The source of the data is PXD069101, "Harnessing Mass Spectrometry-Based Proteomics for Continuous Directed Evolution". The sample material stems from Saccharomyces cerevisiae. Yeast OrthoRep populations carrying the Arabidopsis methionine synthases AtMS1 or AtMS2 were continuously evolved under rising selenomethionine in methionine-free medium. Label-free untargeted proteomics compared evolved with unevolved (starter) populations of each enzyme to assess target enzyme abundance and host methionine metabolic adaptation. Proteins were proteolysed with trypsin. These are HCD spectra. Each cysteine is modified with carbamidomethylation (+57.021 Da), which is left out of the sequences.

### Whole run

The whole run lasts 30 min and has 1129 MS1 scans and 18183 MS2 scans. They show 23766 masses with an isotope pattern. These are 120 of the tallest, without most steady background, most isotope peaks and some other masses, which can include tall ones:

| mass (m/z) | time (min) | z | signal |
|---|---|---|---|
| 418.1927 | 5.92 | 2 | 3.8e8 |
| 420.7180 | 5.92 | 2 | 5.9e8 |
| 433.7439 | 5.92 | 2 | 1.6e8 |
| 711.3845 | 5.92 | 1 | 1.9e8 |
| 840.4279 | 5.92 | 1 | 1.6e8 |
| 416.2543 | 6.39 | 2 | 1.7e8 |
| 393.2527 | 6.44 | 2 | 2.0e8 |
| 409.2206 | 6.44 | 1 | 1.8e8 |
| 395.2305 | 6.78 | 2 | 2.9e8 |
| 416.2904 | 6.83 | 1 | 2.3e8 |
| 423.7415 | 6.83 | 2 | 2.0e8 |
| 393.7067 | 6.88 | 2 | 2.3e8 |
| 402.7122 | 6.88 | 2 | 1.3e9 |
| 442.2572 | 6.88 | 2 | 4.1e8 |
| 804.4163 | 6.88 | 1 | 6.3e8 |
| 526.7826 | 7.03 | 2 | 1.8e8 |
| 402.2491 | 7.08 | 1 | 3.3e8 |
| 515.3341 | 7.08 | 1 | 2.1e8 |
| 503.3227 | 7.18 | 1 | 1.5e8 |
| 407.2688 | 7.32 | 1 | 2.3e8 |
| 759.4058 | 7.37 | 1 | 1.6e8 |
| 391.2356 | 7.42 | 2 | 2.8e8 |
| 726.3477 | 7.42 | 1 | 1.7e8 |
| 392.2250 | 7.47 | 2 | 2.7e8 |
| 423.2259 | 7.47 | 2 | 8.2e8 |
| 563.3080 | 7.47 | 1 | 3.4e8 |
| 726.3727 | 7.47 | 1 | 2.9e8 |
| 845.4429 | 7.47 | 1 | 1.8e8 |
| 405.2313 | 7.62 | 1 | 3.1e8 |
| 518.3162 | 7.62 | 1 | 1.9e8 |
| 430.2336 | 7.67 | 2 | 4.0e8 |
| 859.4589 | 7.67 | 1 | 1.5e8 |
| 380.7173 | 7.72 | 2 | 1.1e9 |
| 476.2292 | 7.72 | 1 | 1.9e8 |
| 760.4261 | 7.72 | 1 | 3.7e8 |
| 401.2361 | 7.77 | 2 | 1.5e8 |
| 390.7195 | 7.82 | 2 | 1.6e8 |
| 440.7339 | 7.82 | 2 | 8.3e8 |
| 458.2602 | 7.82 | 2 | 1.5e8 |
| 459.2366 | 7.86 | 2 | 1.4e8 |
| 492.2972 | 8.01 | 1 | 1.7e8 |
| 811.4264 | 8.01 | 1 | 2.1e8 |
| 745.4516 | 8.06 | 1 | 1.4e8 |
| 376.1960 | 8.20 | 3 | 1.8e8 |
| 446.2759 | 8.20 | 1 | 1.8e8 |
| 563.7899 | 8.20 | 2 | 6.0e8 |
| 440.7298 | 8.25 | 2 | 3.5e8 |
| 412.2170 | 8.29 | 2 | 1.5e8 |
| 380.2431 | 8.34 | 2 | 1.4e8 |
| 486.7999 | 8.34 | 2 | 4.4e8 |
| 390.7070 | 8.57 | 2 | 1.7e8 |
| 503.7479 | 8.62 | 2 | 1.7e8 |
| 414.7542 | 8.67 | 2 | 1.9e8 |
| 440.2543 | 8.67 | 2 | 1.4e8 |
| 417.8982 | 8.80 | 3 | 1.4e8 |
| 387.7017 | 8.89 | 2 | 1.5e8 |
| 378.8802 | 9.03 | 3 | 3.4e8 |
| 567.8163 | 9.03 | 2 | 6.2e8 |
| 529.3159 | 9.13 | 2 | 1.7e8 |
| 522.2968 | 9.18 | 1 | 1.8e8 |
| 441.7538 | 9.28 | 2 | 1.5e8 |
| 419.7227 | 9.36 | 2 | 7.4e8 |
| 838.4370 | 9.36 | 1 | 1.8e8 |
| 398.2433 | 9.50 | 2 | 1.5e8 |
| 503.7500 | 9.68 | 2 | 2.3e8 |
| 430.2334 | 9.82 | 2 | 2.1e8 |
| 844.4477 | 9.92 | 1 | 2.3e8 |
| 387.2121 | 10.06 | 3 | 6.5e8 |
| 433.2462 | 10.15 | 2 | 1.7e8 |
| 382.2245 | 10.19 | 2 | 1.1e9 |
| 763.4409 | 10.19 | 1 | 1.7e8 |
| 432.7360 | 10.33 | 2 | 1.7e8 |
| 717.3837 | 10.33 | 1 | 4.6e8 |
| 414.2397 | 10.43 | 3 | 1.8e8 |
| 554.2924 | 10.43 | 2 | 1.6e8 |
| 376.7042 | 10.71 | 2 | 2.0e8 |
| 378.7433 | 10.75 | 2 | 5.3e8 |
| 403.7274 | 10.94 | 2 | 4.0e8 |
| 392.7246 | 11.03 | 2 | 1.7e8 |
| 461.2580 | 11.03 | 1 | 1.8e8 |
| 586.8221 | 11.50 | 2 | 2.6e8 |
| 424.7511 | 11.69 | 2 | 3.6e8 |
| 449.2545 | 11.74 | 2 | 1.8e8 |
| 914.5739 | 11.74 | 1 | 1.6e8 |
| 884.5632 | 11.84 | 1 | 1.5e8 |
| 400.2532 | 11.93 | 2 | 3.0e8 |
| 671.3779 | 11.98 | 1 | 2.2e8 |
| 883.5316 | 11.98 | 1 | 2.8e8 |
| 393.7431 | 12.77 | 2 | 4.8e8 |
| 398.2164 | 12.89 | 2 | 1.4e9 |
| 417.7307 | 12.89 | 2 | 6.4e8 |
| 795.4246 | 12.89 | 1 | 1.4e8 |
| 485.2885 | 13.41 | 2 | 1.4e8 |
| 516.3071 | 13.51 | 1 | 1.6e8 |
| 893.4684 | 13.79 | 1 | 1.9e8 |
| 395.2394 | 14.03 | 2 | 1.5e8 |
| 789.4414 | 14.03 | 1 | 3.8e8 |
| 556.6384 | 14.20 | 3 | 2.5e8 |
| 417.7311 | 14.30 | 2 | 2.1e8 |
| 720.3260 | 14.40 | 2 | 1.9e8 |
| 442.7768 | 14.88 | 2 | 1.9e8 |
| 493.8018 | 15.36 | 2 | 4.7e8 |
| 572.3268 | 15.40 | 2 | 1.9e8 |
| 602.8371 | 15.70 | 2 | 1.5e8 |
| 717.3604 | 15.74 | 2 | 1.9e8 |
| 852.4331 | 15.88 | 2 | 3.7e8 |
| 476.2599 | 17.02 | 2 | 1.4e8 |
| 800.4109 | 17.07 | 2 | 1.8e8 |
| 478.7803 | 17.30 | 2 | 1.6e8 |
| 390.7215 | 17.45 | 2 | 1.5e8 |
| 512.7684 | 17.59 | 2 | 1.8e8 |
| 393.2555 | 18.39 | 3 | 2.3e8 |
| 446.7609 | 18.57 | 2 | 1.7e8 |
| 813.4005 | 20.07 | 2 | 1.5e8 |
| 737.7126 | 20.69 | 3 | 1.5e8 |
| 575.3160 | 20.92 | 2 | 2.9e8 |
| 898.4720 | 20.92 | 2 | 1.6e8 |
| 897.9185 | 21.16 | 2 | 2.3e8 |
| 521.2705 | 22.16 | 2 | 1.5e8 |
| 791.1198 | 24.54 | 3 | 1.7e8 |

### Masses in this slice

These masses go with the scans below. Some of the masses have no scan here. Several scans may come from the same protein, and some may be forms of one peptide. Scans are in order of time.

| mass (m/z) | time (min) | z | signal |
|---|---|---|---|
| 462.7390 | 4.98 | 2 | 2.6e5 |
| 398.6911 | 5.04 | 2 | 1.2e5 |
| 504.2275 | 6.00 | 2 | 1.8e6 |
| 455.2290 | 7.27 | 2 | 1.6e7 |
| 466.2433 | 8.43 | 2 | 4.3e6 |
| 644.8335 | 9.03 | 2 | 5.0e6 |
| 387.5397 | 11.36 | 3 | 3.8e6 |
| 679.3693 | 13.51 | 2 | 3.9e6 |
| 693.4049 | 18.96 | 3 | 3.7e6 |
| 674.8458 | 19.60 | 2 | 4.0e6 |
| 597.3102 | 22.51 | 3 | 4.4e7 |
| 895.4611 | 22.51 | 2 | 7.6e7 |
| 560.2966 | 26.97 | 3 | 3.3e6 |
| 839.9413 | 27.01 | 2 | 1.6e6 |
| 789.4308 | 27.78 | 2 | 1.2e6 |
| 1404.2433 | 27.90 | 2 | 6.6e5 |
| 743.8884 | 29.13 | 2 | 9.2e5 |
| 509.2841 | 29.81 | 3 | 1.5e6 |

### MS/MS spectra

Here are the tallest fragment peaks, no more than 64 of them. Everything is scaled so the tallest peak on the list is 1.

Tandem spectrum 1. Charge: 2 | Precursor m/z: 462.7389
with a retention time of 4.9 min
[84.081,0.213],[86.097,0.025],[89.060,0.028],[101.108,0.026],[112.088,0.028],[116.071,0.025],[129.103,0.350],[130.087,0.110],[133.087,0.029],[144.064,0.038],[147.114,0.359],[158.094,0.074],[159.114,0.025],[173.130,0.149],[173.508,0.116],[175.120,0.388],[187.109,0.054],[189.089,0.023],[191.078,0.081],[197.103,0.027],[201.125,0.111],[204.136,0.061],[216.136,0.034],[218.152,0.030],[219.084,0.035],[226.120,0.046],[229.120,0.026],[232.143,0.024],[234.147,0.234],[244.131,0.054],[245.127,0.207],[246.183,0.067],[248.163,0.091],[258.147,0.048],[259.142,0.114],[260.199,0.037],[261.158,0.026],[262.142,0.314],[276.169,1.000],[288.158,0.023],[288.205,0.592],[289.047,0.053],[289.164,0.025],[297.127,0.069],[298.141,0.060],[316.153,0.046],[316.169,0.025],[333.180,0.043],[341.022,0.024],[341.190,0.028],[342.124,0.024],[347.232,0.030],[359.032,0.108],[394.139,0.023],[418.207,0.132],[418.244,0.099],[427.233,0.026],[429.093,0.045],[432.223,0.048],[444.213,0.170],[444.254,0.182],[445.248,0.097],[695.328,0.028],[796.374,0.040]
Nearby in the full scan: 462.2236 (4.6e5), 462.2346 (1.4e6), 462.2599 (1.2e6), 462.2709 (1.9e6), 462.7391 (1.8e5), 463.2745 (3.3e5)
Likeliest peptide: KTSTSTDGK, 0.90
Peaks accounted for: 84.081 [immonium K-NH3]; 101.108 [a1]; 129.103 [y1-H2O]; 130.087 [y1-NH3]; 147.114 [y1]; 187.109 [y2-NH3]; 204.136 [y2]; 244.131 [b5-H2O++]; 695.328 [y7]; 796.374 [y8]

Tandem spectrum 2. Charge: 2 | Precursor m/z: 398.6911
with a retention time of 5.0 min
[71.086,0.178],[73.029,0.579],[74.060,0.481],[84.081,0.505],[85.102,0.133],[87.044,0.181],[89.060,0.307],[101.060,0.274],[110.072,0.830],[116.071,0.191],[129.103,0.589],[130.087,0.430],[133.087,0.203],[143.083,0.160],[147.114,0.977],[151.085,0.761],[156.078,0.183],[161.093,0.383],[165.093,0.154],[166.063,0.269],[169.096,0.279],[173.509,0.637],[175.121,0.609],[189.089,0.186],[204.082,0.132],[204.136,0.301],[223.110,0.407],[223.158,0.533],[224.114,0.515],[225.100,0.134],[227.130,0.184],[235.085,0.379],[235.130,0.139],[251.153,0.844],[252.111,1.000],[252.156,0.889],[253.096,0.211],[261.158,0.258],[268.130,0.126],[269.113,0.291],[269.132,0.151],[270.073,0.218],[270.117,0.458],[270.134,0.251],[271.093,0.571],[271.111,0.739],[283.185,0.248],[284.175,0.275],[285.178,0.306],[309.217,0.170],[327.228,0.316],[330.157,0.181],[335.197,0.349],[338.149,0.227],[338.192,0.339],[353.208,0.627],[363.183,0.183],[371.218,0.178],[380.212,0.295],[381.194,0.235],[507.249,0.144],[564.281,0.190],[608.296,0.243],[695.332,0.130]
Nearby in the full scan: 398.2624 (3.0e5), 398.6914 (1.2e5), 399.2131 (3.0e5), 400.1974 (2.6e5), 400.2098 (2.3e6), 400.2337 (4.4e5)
Against scan 1, the neutral mass is about 128.10 Da lighter. Recurring here: scan 1's y1, y2 and y7.
Likeliest peptide: TSTSTDGK, 0.90
Peaks accounted for: 74.060 [a1]; 84.081 [immonium K-NH3]; 129.103 [y1-H2O]; 130.087 [y1-NH3]; 147.114 [y1]; 161.093 [a2]; 189.089 [b2]; 204.136 [y2]; 507.249 [y5]; 608.296 [y6]; 695.332 [y7]

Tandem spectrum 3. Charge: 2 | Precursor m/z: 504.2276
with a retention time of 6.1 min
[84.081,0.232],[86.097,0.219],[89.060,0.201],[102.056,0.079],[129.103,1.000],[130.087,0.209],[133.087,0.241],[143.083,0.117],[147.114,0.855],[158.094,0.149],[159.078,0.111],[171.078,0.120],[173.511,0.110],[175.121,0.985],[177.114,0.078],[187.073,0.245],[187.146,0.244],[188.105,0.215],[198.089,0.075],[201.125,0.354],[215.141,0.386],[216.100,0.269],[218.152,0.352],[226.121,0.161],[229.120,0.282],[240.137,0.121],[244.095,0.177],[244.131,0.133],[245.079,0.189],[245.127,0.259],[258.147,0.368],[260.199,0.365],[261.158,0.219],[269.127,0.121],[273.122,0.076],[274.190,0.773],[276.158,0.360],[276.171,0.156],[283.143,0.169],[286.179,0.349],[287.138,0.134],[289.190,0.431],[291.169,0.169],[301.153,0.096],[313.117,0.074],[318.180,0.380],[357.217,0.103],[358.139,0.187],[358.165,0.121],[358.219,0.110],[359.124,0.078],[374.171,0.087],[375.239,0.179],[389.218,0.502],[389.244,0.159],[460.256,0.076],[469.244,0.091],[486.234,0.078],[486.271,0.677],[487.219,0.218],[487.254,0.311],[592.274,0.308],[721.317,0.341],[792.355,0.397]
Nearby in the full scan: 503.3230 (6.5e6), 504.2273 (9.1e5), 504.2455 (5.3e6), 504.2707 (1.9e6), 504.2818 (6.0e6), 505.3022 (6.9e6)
Likeliest peptide: NTAESTNDR, 0.98
Peaks accounted for: 102.056 [immonium E]; 158.094 [y1-NH3]; 175.121 [y1]; 188.105 [a2]; 198.089 [b2-H2O]; 216.100 [b2]; 269.127 [b3-H2O]; 273.122 [y2-NH3]; 287.138 [b3]; 592.274 [y5]; 721.317 [y6]; 792.355 [y7]

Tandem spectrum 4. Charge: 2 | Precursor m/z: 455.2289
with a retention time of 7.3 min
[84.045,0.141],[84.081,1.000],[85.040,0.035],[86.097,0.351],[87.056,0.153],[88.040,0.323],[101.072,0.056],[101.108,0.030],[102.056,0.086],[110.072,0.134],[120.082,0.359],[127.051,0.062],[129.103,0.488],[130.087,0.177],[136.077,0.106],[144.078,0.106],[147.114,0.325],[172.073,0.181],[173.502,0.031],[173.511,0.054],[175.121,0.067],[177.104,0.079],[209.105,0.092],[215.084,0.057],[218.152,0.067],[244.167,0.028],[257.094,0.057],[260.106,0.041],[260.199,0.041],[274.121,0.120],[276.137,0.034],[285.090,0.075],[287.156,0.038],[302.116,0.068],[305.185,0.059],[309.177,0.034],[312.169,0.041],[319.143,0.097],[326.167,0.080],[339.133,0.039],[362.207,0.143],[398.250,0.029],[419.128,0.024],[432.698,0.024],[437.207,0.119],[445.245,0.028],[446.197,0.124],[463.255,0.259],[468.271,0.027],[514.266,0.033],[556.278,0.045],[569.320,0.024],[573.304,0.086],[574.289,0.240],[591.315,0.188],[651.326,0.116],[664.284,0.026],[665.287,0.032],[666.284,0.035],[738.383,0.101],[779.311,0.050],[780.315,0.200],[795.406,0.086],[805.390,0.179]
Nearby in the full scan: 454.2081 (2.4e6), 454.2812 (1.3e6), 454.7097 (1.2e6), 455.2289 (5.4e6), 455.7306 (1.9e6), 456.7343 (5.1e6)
Likeliest peptide: NGFQTGSAK, 0.99
Peaks accounted for: 84.045 [immonium Q-NH3]; 84.081 [immonium K-NH3]; 87.056 [a1]; 101.072 [immonium Q]; 101.108 [immonium K]; 120.082 [immonium F]; 129.103 [y1-H2O]; 130.087 [y1-NH3]; 144.078 [a2]; 147.114 [y1]; 172.073 [b2]; 218.152 [y2]; 287.156 [y6-H2O++]; 302.116 [b3-NH3]; 305.185 [y3]; 319.143 [b3]; 362.207 [y4]; 445.245 [y5-H2O]; 463.255 [y5]; 573.304 [y6-H2O]; 574.289 [y6-NH3]; 591.315 [y6]; 738.383 [y7]; 795.406 [y8]

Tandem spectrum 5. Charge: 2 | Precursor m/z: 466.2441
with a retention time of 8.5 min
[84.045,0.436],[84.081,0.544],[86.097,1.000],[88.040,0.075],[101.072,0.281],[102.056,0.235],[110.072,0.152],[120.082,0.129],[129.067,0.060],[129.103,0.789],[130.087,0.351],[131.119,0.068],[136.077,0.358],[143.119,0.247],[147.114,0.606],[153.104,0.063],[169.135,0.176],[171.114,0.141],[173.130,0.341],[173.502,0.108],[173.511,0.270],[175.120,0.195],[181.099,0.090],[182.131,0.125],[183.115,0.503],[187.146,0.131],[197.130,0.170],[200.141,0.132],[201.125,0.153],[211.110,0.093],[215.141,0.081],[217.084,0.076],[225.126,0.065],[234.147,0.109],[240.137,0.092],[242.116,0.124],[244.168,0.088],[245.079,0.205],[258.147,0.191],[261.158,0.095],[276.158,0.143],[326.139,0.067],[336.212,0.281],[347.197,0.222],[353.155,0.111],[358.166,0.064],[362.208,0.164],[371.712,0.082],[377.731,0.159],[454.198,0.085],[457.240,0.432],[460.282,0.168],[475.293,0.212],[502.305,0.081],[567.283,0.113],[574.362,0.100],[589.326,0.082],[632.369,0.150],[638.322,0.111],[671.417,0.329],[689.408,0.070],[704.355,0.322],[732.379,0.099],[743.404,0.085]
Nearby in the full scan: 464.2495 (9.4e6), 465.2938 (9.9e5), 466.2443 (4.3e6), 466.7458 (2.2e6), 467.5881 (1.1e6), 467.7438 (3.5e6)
Likeliest peptide: QVDELAEK, 0.99
Peaks accounted for: 84.045 [immonium E-H2O]; 84.081 [immonium K-NH3]; 86.097 [immonium L/I]; 88.040 [immonium D]; 101.072 [a1]; 102.056 [immonium E]; 129.103 [y1-H2O]; 130.087 [y1-NH3]; 147.114 [y1]; 200.141 [a2]; 211.110 [b2-NH3]; 258.147 [y2-H2O]; 276.158 [y2]; 326.139 [b3-NH3]; 347.197 [y3]; 358.166 [int DEL]; 454.198 [b4-H2O]; 457.240 [prec-H2O++]; 460.282 [y4]; 567.283 [b5-H2O]; 589.326 [y5]; 638.322 [b6-H2O]; 704.355 [y6]

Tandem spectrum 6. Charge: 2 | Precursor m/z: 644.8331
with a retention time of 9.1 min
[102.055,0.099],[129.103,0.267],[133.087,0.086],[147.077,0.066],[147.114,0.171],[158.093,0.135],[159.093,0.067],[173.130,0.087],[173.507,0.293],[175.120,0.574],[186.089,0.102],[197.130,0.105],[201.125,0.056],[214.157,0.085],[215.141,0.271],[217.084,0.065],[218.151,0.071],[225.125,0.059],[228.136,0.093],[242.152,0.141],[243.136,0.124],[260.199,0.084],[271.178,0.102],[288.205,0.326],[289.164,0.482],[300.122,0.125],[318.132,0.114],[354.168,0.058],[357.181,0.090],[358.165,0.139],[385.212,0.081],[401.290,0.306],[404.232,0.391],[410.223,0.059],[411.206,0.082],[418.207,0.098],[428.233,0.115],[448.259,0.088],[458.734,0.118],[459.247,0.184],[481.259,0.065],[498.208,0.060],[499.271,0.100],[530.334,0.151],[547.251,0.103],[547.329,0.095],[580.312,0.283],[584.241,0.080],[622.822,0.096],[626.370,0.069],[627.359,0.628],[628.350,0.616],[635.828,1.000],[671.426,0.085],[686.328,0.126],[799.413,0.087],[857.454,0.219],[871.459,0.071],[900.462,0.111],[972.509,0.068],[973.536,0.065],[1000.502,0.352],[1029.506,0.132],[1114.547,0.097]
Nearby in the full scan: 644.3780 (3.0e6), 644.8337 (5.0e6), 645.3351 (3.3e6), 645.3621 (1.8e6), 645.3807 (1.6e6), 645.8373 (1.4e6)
Likeliest peptide: ELETLREENR, 0.99
Peaks accounted for: 102.055 [a1]; 158.093 [y1-NH3]; 175.120 [y1]; 215.141 [a2]; 225.125 [b2-H2O]; 243.136 [b2]; 289.164 [y2]; 354.168 [b3-H2O]; 418.207 [y3]; 459.247 [y7++]; 547.251 [y4]; 580.312 [y9++]; 635.828 [prec-H2O++]; 686.328 [y5-NH3]; 799.413 [y6-NH3]; 871.459 [b7]; 900.462 [y7-NH3]; 972.509 [a8]; 1000.502 [b8]; 1029.506 [y8-NH3]; 1114.547 [b9]

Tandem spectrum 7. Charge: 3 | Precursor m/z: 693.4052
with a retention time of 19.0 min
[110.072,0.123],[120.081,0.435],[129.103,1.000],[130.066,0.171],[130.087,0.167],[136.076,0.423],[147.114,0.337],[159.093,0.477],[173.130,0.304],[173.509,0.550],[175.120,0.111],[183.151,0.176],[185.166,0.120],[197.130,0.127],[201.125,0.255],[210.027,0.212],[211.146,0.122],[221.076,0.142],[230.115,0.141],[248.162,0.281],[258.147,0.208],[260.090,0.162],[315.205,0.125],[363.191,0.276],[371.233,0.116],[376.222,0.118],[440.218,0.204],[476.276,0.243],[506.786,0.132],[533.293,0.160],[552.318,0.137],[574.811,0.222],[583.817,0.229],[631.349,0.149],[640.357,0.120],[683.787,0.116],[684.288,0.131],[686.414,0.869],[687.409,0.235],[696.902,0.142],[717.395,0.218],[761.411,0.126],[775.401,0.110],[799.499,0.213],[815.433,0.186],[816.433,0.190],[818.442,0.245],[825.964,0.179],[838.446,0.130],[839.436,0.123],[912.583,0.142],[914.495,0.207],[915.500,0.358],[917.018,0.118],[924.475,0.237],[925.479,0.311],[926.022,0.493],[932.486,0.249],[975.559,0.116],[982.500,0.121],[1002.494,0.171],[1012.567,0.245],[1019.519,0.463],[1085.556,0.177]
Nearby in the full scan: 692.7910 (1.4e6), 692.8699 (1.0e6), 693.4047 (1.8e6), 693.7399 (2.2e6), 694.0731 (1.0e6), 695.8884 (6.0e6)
Likeliest peptide: KVTVIGGHSGETIIPIITDK, 0.99
Peaks accounted for: 110.072 [immonium H]; 129.103 [y1-H2O]; 130.087 [y1-NH3]; 147.114 [y1]; 211.146 [b2-NH3]; 363.191 [y3]; 371.233 [int TVIG]; 476.276 [y4]; 533.293 [b11++]; 574.811 [b12-H2O++]; 583.817 [b12++]; 631.349 [b13-H2O++]; 640.357 [b13++]; 686.414 [y6]; 687.409 [prec-H2O+++]; 696.902 [b14++]; 799.499 [y7]; 825.964 [y16++]; 912.583 [y8]; 917.018 [y18-H2O++]; 926.022 [y18++]; 975.559 [y19++]

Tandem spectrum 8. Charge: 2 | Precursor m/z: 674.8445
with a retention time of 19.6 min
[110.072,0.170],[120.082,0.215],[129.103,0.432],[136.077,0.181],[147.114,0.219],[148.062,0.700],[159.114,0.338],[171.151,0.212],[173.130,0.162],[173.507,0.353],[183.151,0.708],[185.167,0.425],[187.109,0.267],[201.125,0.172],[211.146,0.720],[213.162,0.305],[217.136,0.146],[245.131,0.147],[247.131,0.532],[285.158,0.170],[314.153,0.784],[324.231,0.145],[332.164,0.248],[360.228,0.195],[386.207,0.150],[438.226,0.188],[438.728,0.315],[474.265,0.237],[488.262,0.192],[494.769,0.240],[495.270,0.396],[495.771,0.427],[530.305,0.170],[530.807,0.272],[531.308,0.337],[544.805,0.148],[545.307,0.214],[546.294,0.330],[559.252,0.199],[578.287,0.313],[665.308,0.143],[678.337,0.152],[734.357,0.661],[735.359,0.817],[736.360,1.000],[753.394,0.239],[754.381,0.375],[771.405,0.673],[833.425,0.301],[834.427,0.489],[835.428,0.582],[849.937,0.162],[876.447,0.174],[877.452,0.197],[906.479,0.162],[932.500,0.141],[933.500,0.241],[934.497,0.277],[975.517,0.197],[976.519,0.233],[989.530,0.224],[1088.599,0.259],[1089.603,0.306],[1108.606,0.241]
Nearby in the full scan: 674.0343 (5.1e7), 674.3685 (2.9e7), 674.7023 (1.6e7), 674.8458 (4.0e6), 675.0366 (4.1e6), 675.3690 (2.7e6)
Likeliest peptide: VLSANTNAPFSVE, 0.75 or something else, 0.25
Peaks accounted for: 120.082 [immonium F]; 148.062 [y1]; 185.167 [a2]; 213.162 [b2]; 247.131 [y2]; 578.287 [y5]; 753.394 [b8-H2O]; 754.381 [b8-NH3]; 771.405 [b8]

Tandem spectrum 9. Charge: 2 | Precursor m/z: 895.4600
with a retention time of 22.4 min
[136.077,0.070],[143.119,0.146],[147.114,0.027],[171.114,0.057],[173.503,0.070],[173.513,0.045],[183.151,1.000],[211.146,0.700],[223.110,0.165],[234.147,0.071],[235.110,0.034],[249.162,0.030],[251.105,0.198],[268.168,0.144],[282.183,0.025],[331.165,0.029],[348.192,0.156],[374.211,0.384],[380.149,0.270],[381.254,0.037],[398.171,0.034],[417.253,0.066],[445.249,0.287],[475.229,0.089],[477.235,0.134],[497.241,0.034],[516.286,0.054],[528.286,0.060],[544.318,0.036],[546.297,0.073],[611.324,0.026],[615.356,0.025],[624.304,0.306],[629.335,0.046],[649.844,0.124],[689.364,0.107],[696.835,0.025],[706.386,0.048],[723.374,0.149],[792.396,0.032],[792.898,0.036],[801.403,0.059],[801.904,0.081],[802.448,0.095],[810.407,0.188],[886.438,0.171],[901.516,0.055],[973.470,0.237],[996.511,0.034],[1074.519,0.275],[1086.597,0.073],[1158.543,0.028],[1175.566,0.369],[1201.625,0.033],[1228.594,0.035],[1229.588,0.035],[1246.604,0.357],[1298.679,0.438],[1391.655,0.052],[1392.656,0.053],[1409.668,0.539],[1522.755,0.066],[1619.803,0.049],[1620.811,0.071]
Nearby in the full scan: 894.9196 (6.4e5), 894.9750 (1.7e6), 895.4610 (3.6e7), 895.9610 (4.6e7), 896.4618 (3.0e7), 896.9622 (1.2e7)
Likeliest peptide: AVPIYATTSYVFENSK, 0.99
Peaks accounted for: 136.077 [immonium Y]; 143.119 [a2]; 147.114 [y1]; 171.114 [b2]; 183.151 [int PI-CO]; 211.146 [int PI]; 223.110 [int SY-CO]; 234.147 [y2]; 235.110 [int YA]; 251.105 [int SY]; 268.168 [b3]; 331.165 [y3-NH3]; 348.192 [y3]; 374.211 [int PIY]; 381.254 [b4]; 445.249 [int PIYA]; 477.235 [y4]; 497.241 [int SYVF]; 544.318 [b5]; 546.297 [int PIYAT]; 615.356 [b6]; 624.304 [y5]; 723.374 [y6]; 801.403 [y14-H2O++]; 801.904 [y14-H2O++ isotope]; 810.407 [y14++]; 886.438 [y7]; 973.470 [y8]; 1074.519 [y9]; 1158.543 [y10-NH3]; 1175.566 [y10]; 1228.594 [y11-H2O]; 1229.588 [y11-NH3]; 1246.604 [y11]; 1391.655 [y12-H2O]; 1392.656 [y12-NH3]; 1409.668 [y12]; 1522.755 [y13]; 1619.803 [y14]; 1620.811 [y14 isotope]

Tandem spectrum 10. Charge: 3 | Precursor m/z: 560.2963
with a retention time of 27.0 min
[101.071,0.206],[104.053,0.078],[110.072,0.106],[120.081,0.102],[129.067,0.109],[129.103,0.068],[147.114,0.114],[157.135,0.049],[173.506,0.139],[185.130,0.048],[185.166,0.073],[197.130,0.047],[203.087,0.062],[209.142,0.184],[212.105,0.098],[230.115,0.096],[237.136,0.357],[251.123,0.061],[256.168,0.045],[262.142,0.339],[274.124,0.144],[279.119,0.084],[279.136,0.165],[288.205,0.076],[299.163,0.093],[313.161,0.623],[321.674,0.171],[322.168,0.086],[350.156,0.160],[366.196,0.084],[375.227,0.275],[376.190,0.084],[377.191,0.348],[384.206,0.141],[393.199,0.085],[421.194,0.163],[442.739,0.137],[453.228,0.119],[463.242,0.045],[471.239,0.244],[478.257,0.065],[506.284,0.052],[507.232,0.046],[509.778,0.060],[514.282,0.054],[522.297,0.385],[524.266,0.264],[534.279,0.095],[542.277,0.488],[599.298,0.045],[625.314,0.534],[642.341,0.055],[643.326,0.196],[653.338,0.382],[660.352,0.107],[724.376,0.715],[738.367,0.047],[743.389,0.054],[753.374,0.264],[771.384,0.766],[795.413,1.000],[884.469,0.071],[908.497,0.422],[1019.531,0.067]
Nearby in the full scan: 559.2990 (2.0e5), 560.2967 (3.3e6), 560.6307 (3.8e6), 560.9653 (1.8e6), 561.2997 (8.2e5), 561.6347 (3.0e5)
Likeliest peptide: HVFSATQLAAMFIDK, 0.99
Peaks accounted for: 101.071 [immonium Q]; 104.053 [immonium M]; 110.072 [immonium H]; 120.081 [immonium F]; 129.103 [y1-H2O]; 147.114 [y1]; 157.135 [int LA-CO]; 185.130 [int LA]; 203.087 [int AM]; 209.142 [a2]; 212.105 [int TQ-H2O]; 230.115 [int TQ]; 237.136 [b2]; 251.123 [int MF-CO]; 256.168 [int LAA]; 262.142 [y2]; 274.124 [int AAM]; 279.119 [int MF]; 313.161 [b6-H2O++]; 322.168 [b6++]; 350.156 [int AMF]; 366.196 [b3-H2O]; 375.227 [y3]; 376.190 [int FID]; 377.191 [b7-H2O++]; 384.206 [b3]; 421.194 [int AAMF]; 442.739 [b8++]; 453.228 [b4-H2O]; 463.242 [int AMFI]; 471.239 [b4]; 478.257 [b9++]; 507.232 [int MFID]; 509.778 [y9-H2O++]; 514.282 [a5]; 522.297 [y4]; 524.266 [b5-H2O]; 542.277 [b5]; 625.314 [b6-H2O]; 643.326 [b6]; 653.338 [y5]; 724.376 [y6]; 743.389 [a7]; 753.374 [b7-H2O]; 771.384 [b7]; 795.413 [y7]; 884.469 [b8]; 908.497 [y8]; 1019.531 [y9-NH3]

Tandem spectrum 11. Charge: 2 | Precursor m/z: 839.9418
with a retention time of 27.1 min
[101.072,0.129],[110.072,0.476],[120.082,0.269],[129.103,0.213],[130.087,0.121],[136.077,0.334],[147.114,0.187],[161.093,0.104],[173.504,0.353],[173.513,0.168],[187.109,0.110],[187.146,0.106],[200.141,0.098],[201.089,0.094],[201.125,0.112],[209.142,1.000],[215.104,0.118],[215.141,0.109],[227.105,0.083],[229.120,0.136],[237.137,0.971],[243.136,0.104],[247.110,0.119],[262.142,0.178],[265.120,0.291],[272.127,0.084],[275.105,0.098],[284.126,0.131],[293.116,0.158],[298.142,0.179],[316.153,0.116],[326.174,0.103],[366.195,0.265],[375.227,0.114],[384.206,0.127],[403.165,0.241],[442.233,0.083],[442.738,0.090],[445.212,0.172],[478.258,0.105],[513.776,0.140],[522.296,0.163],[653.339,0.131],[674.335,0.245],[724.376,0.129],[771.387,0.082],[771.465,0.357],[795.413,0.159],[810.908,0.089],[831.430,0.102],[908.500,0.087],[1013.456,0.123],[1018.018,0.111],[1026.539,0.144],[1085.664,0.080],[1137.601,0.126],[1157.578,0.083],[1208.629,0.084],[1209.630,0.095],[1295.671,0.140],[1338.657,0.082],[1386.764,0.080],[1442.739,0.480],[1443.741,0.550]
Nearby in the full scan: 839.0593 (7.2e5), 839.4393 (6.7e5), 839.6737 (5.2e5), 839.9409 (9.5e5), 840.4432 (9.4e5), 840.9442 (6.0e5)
Same neutral mass as scan 10, in a different charge state and at about the same time. Recurring here: scan 10's y1, y2, y3, y4, y5, y6, y7 and y8.
Likeliest peptide: HVFSATQLAAMFIDK, 0.99
Peaks accounted for: 101.072 [immonium Q]; 110.072 [immonium H]; 120.082 [immonium F]; 129.103 [y1-H2O]; 130.087 [y1-NH3]; 147.114 [y1]; 201.125 [int ID-CO]; 209.142 [a2]; 229.120 [int ID]; 237.137 [b2]; 262.142 [y2]; 366.195 [b3-H2O]; 375.227 [y3]; 384.206 [b3]; 442.738 [b8++]; 478.258 [b9++]; 513.776 [b10++]; 522.296 [y4]; 653.339 [y5]; 724.376 [y6]; 771.387 [b7]; 795.413 [y7]; 831.430 [prec-NH3++]; 908.500 [y8]; 1026.539 [b10]; 1137.601 [y10]; 1157.578 [b11]; 1295.671 [y12]; 1442.739 [y13]; 1443.741 [y13 isotope]

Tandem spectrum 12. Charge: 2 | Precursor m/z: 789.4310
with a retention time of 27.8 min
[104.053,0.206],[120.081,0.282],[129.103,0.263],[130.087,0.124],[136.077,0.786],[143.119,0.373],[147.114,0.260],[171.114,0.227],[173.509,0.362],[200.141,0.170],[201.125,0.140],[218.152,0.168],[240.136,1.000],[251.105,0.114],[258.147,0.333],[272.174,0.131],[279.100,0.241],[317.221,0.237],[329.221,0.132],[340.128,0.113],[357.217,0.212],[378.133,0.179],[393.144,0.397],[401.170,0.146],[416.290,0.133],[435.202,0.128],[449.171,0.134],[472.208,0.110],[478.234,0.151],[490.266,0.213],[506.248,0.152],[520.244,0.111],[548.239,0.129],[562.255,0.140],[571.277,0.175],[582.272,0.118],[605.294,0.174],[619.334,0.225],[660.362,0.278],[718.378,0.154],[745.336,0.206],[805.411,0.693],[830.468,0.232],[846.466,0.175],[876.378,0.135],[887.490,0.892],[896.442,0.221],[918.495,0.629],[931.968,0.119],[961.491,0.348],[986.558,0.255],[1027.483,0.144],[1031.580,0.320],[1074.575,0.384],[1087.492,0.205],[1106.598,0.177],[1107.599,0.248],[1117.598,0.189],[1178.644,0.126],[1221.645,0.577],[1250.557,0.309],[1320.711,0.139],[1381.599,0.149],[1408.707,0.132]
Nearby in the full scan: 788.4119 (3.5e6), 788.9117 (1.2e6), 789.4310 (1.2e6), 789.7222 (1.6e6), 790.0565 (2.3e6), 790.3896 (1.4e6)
Likeliest peptide: GTVVFLDNILEETK, 0.99
Peaks accounted for: 120.081 [immonium F]; 129.103 [y1-H2O]; 130.087 [y1-NH3]; 147.114 [y1]; 240.136 [b3-H2O]; 258.147 [b3]; 329.221 [a4]; 357.217 [b4]; 506.248 [y4]; 619.334 [y5]; 846.466 [y7]; 961.491 [y8]; 1074.575 [y9]; 1221.645 [y10]; 1320.711 [y11]

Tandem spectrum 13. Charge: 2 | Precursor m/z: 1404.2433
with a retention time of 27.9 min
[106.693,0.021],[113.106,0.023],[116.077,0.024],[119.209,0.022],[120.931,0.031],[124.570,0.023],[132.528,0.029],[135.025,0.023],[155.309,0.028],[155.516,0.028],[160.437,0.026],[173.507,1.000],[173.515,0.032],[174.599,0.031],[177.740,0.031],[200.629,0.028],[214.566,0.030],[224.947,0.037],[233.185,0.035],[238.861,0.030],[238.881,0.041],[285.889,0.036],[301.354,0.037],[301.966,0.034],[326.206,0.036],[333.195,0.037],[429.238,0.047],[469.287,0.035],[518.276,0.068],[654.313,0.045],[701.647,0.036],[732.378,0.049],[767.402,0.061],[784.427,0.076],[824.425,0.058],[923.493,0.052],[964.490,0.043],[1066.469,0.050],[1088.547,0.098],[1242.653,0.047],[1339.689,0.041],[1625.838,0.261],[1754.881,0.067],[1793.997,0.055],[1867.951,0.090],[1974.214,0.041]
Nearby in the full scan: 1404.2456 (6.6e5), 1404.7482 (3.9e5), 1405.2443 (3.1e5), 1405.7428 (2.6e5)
Likeliest peptide: IDSLVANAGVLEPVQNVNEIDVNAWK, 0.90
Peaks accounted for: 333.195 [y2]; 429.238 [b4]; 518.276 [y4]; 732.378 [y6]; 767.402 [b8-NH3]; 784.427 [b8]; 824.425 [b9-NH3]; 923.493 [b10-NH3]; 1088.547 [y9]; 1625.838 [y14]; 1754.881 [y15]

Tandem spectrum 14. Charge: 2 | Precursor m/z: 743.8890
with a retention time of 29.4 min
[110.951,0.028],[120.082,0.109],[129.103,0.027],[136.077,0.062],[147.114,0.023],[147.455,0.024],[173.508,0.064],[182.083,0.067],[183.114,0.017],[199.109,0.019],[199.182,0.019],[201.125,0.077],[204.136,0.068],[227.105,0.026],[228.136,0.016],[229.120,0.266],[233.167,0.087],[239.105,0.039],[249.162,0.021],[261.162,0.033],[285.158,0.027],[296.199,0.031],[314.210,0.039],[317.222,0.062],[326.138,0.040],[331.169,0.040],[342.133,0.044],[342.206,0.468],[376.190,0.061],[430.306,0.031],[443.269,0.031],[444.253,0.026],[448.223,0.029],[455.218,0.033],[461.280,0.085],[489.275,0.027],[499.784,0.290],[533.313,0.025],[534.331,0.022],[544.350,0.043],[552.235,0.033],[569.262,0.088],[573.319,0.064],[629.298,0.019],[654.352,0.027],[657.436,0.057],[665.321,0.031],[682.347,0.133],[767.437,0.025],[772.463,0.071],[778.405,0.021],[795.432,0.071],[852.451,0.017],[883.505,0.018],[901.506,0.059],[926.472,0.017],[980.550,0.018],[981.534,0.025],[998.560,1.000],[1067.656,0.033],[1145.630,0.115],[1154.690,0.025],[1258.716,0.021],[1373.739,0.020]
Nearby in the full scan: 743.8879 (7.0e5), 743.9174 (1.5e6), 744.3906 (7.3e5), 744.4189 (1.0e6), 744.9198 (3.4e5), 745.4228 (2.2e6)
Likeliest peptide: YINGLPTVFGVSGY, 0.80 or something else, 0.20
Peaks accounted for: 120.082 [immonium F]; 136.077 [immonium Y]; 182.083 [y1]; 239.105 [y2]; 249.162 [a2]; 326.138 [y3]; 448.223 [b4]; 629.298 [y6]; 926.472 [y9]

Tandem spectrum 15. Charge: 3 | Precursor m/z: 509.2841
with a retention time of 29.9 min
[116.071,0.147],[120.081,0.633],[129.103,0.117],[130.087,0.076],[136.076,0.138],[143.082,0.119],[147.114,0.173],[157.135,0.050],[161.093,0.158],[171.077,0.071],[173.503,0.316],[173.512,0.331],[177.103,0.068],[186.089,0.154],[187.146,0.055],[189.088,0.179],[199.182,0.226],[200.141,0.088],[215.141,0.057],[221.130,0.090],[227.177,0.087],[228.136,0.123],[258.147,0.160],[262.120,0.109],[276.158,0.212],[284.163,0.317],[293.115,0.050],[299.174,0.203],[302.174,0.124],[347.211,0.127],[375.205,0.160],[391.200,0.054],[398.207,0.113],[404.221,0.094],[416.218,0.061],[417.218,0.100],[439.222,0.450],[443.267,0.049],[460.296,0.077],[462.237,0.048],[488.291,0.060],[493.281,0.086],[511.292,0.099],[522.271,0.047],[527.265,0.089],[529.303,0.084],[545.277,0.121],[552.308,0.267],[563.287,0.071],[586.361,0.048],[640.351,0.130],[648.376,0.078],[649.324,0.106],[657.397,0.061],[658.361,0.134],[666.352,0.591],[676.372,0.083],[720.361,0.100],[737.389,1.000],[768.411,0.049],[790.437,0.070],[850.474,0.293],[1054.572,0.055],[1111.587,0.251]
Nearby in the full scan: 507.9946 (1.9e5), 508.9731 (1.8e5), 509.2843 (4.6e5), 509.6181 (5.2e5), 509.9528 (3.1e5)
Likeliest peptide: STIIGGFLANLYEK, 0.99
Peaks accounted for: 120.081 [immonium F]; 129.103 [y1-H2O]; 130.087 [y1-NH3]; 136.076 [immonium Y]; 147.114 [y1]; 161.093 [a2]; 171.077 [b2-H2O]; 186.089 [int AN]; 187.146 [int TI-CO]; 189.088 [b2]; 199.182 [int II-CO]; 200.141 [int NL-CO]; 215.141 [int TI]; 227.177 [int II]; 228.136 [int NL]; 258.147 [y2-H2O]; 262.120 [int GGF]; 276.158 [y2]; 284.163 [b3-H2O]; 293.115 [int YE]; 299.174 [int LAN]; 302.174 [b3]; 375.205 [int IGGF]; 391.200 [int NLY]; 439.222 [y3]; 462.237 [int ANLY]; 511.292 [b6-H2O]; 529.303 [b6]; 552.308 [y4]; 648.376 [a7]; 649.324 [y5-NH3]; 658.361 [b7-H2O]; 666.352 [y5]; 676.372 [b7]; 720.361 [y6-NH3]; 737.389 [y6]; 850.474 [y7]; 1054.572 [y9]; 1111.587 [y10]

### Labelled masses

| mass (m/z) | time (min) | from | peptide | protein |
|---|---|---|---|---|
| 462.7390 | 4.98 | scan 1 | KTSTSTDGK | HTB1 |
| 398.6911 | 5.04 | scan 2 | TSTSTDGK | HTB1 |
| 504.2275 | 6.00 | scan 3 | NTAESTNDR | EMP24 |
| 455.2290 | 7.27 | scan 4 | NGFQTGSAK | RPL37B |
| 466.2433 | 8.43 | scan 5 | QVDELAEK | CAJ1 |
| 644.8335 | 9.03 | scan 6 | ELETLREENR | RNR2 |
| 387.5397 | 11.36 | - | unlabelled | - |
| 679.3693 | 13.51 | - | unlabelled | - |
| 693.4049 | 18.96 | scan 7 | KVTVIGGHSGETIIPIITDK | MDH3 |
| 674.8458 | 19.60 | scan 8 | VLSANTNAPFSVE (uncertain) | SSE1, if the peptide is right |
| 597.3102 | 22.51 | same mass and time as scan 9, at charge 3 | AVPIYATTSYVFENSK | MET17 |
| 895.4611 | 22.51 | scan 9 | AVPIYATTSYVFENSK | MET17 |
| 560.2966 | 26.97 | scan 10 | HVFSATQLAAMFIDK | SSE1 |
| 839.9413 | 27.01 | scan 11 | HVFSATQLAAMFIDK | SSE1 |
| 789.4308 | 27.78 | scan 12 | GTVVFLDNILEETK | YDR341C |
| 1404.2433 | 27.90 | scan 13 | IDSLVANAGVLEPVQNVNEIDVNAWK | YIR035C |
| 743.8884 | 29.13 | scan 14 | YINGLPTVFGVSGY (uncertain) | ARG5,6, if the peptide is right |
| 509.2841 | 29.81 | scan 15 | STIIGGFLANLYEK | YDR341C |

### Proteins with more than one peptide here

- Scans 1 and 2: 2 peptides of Histone H2B.1 (HTB1, P02293). These scans cover residues 23-31 of its 131 residues.
- Scans 12 and 15: 2 peptides of Arginine--tRNA ligase, cytoplasmic (YDR341C, Q05506). These scans cover residues 165-178 and 413-426 of its 607 residues.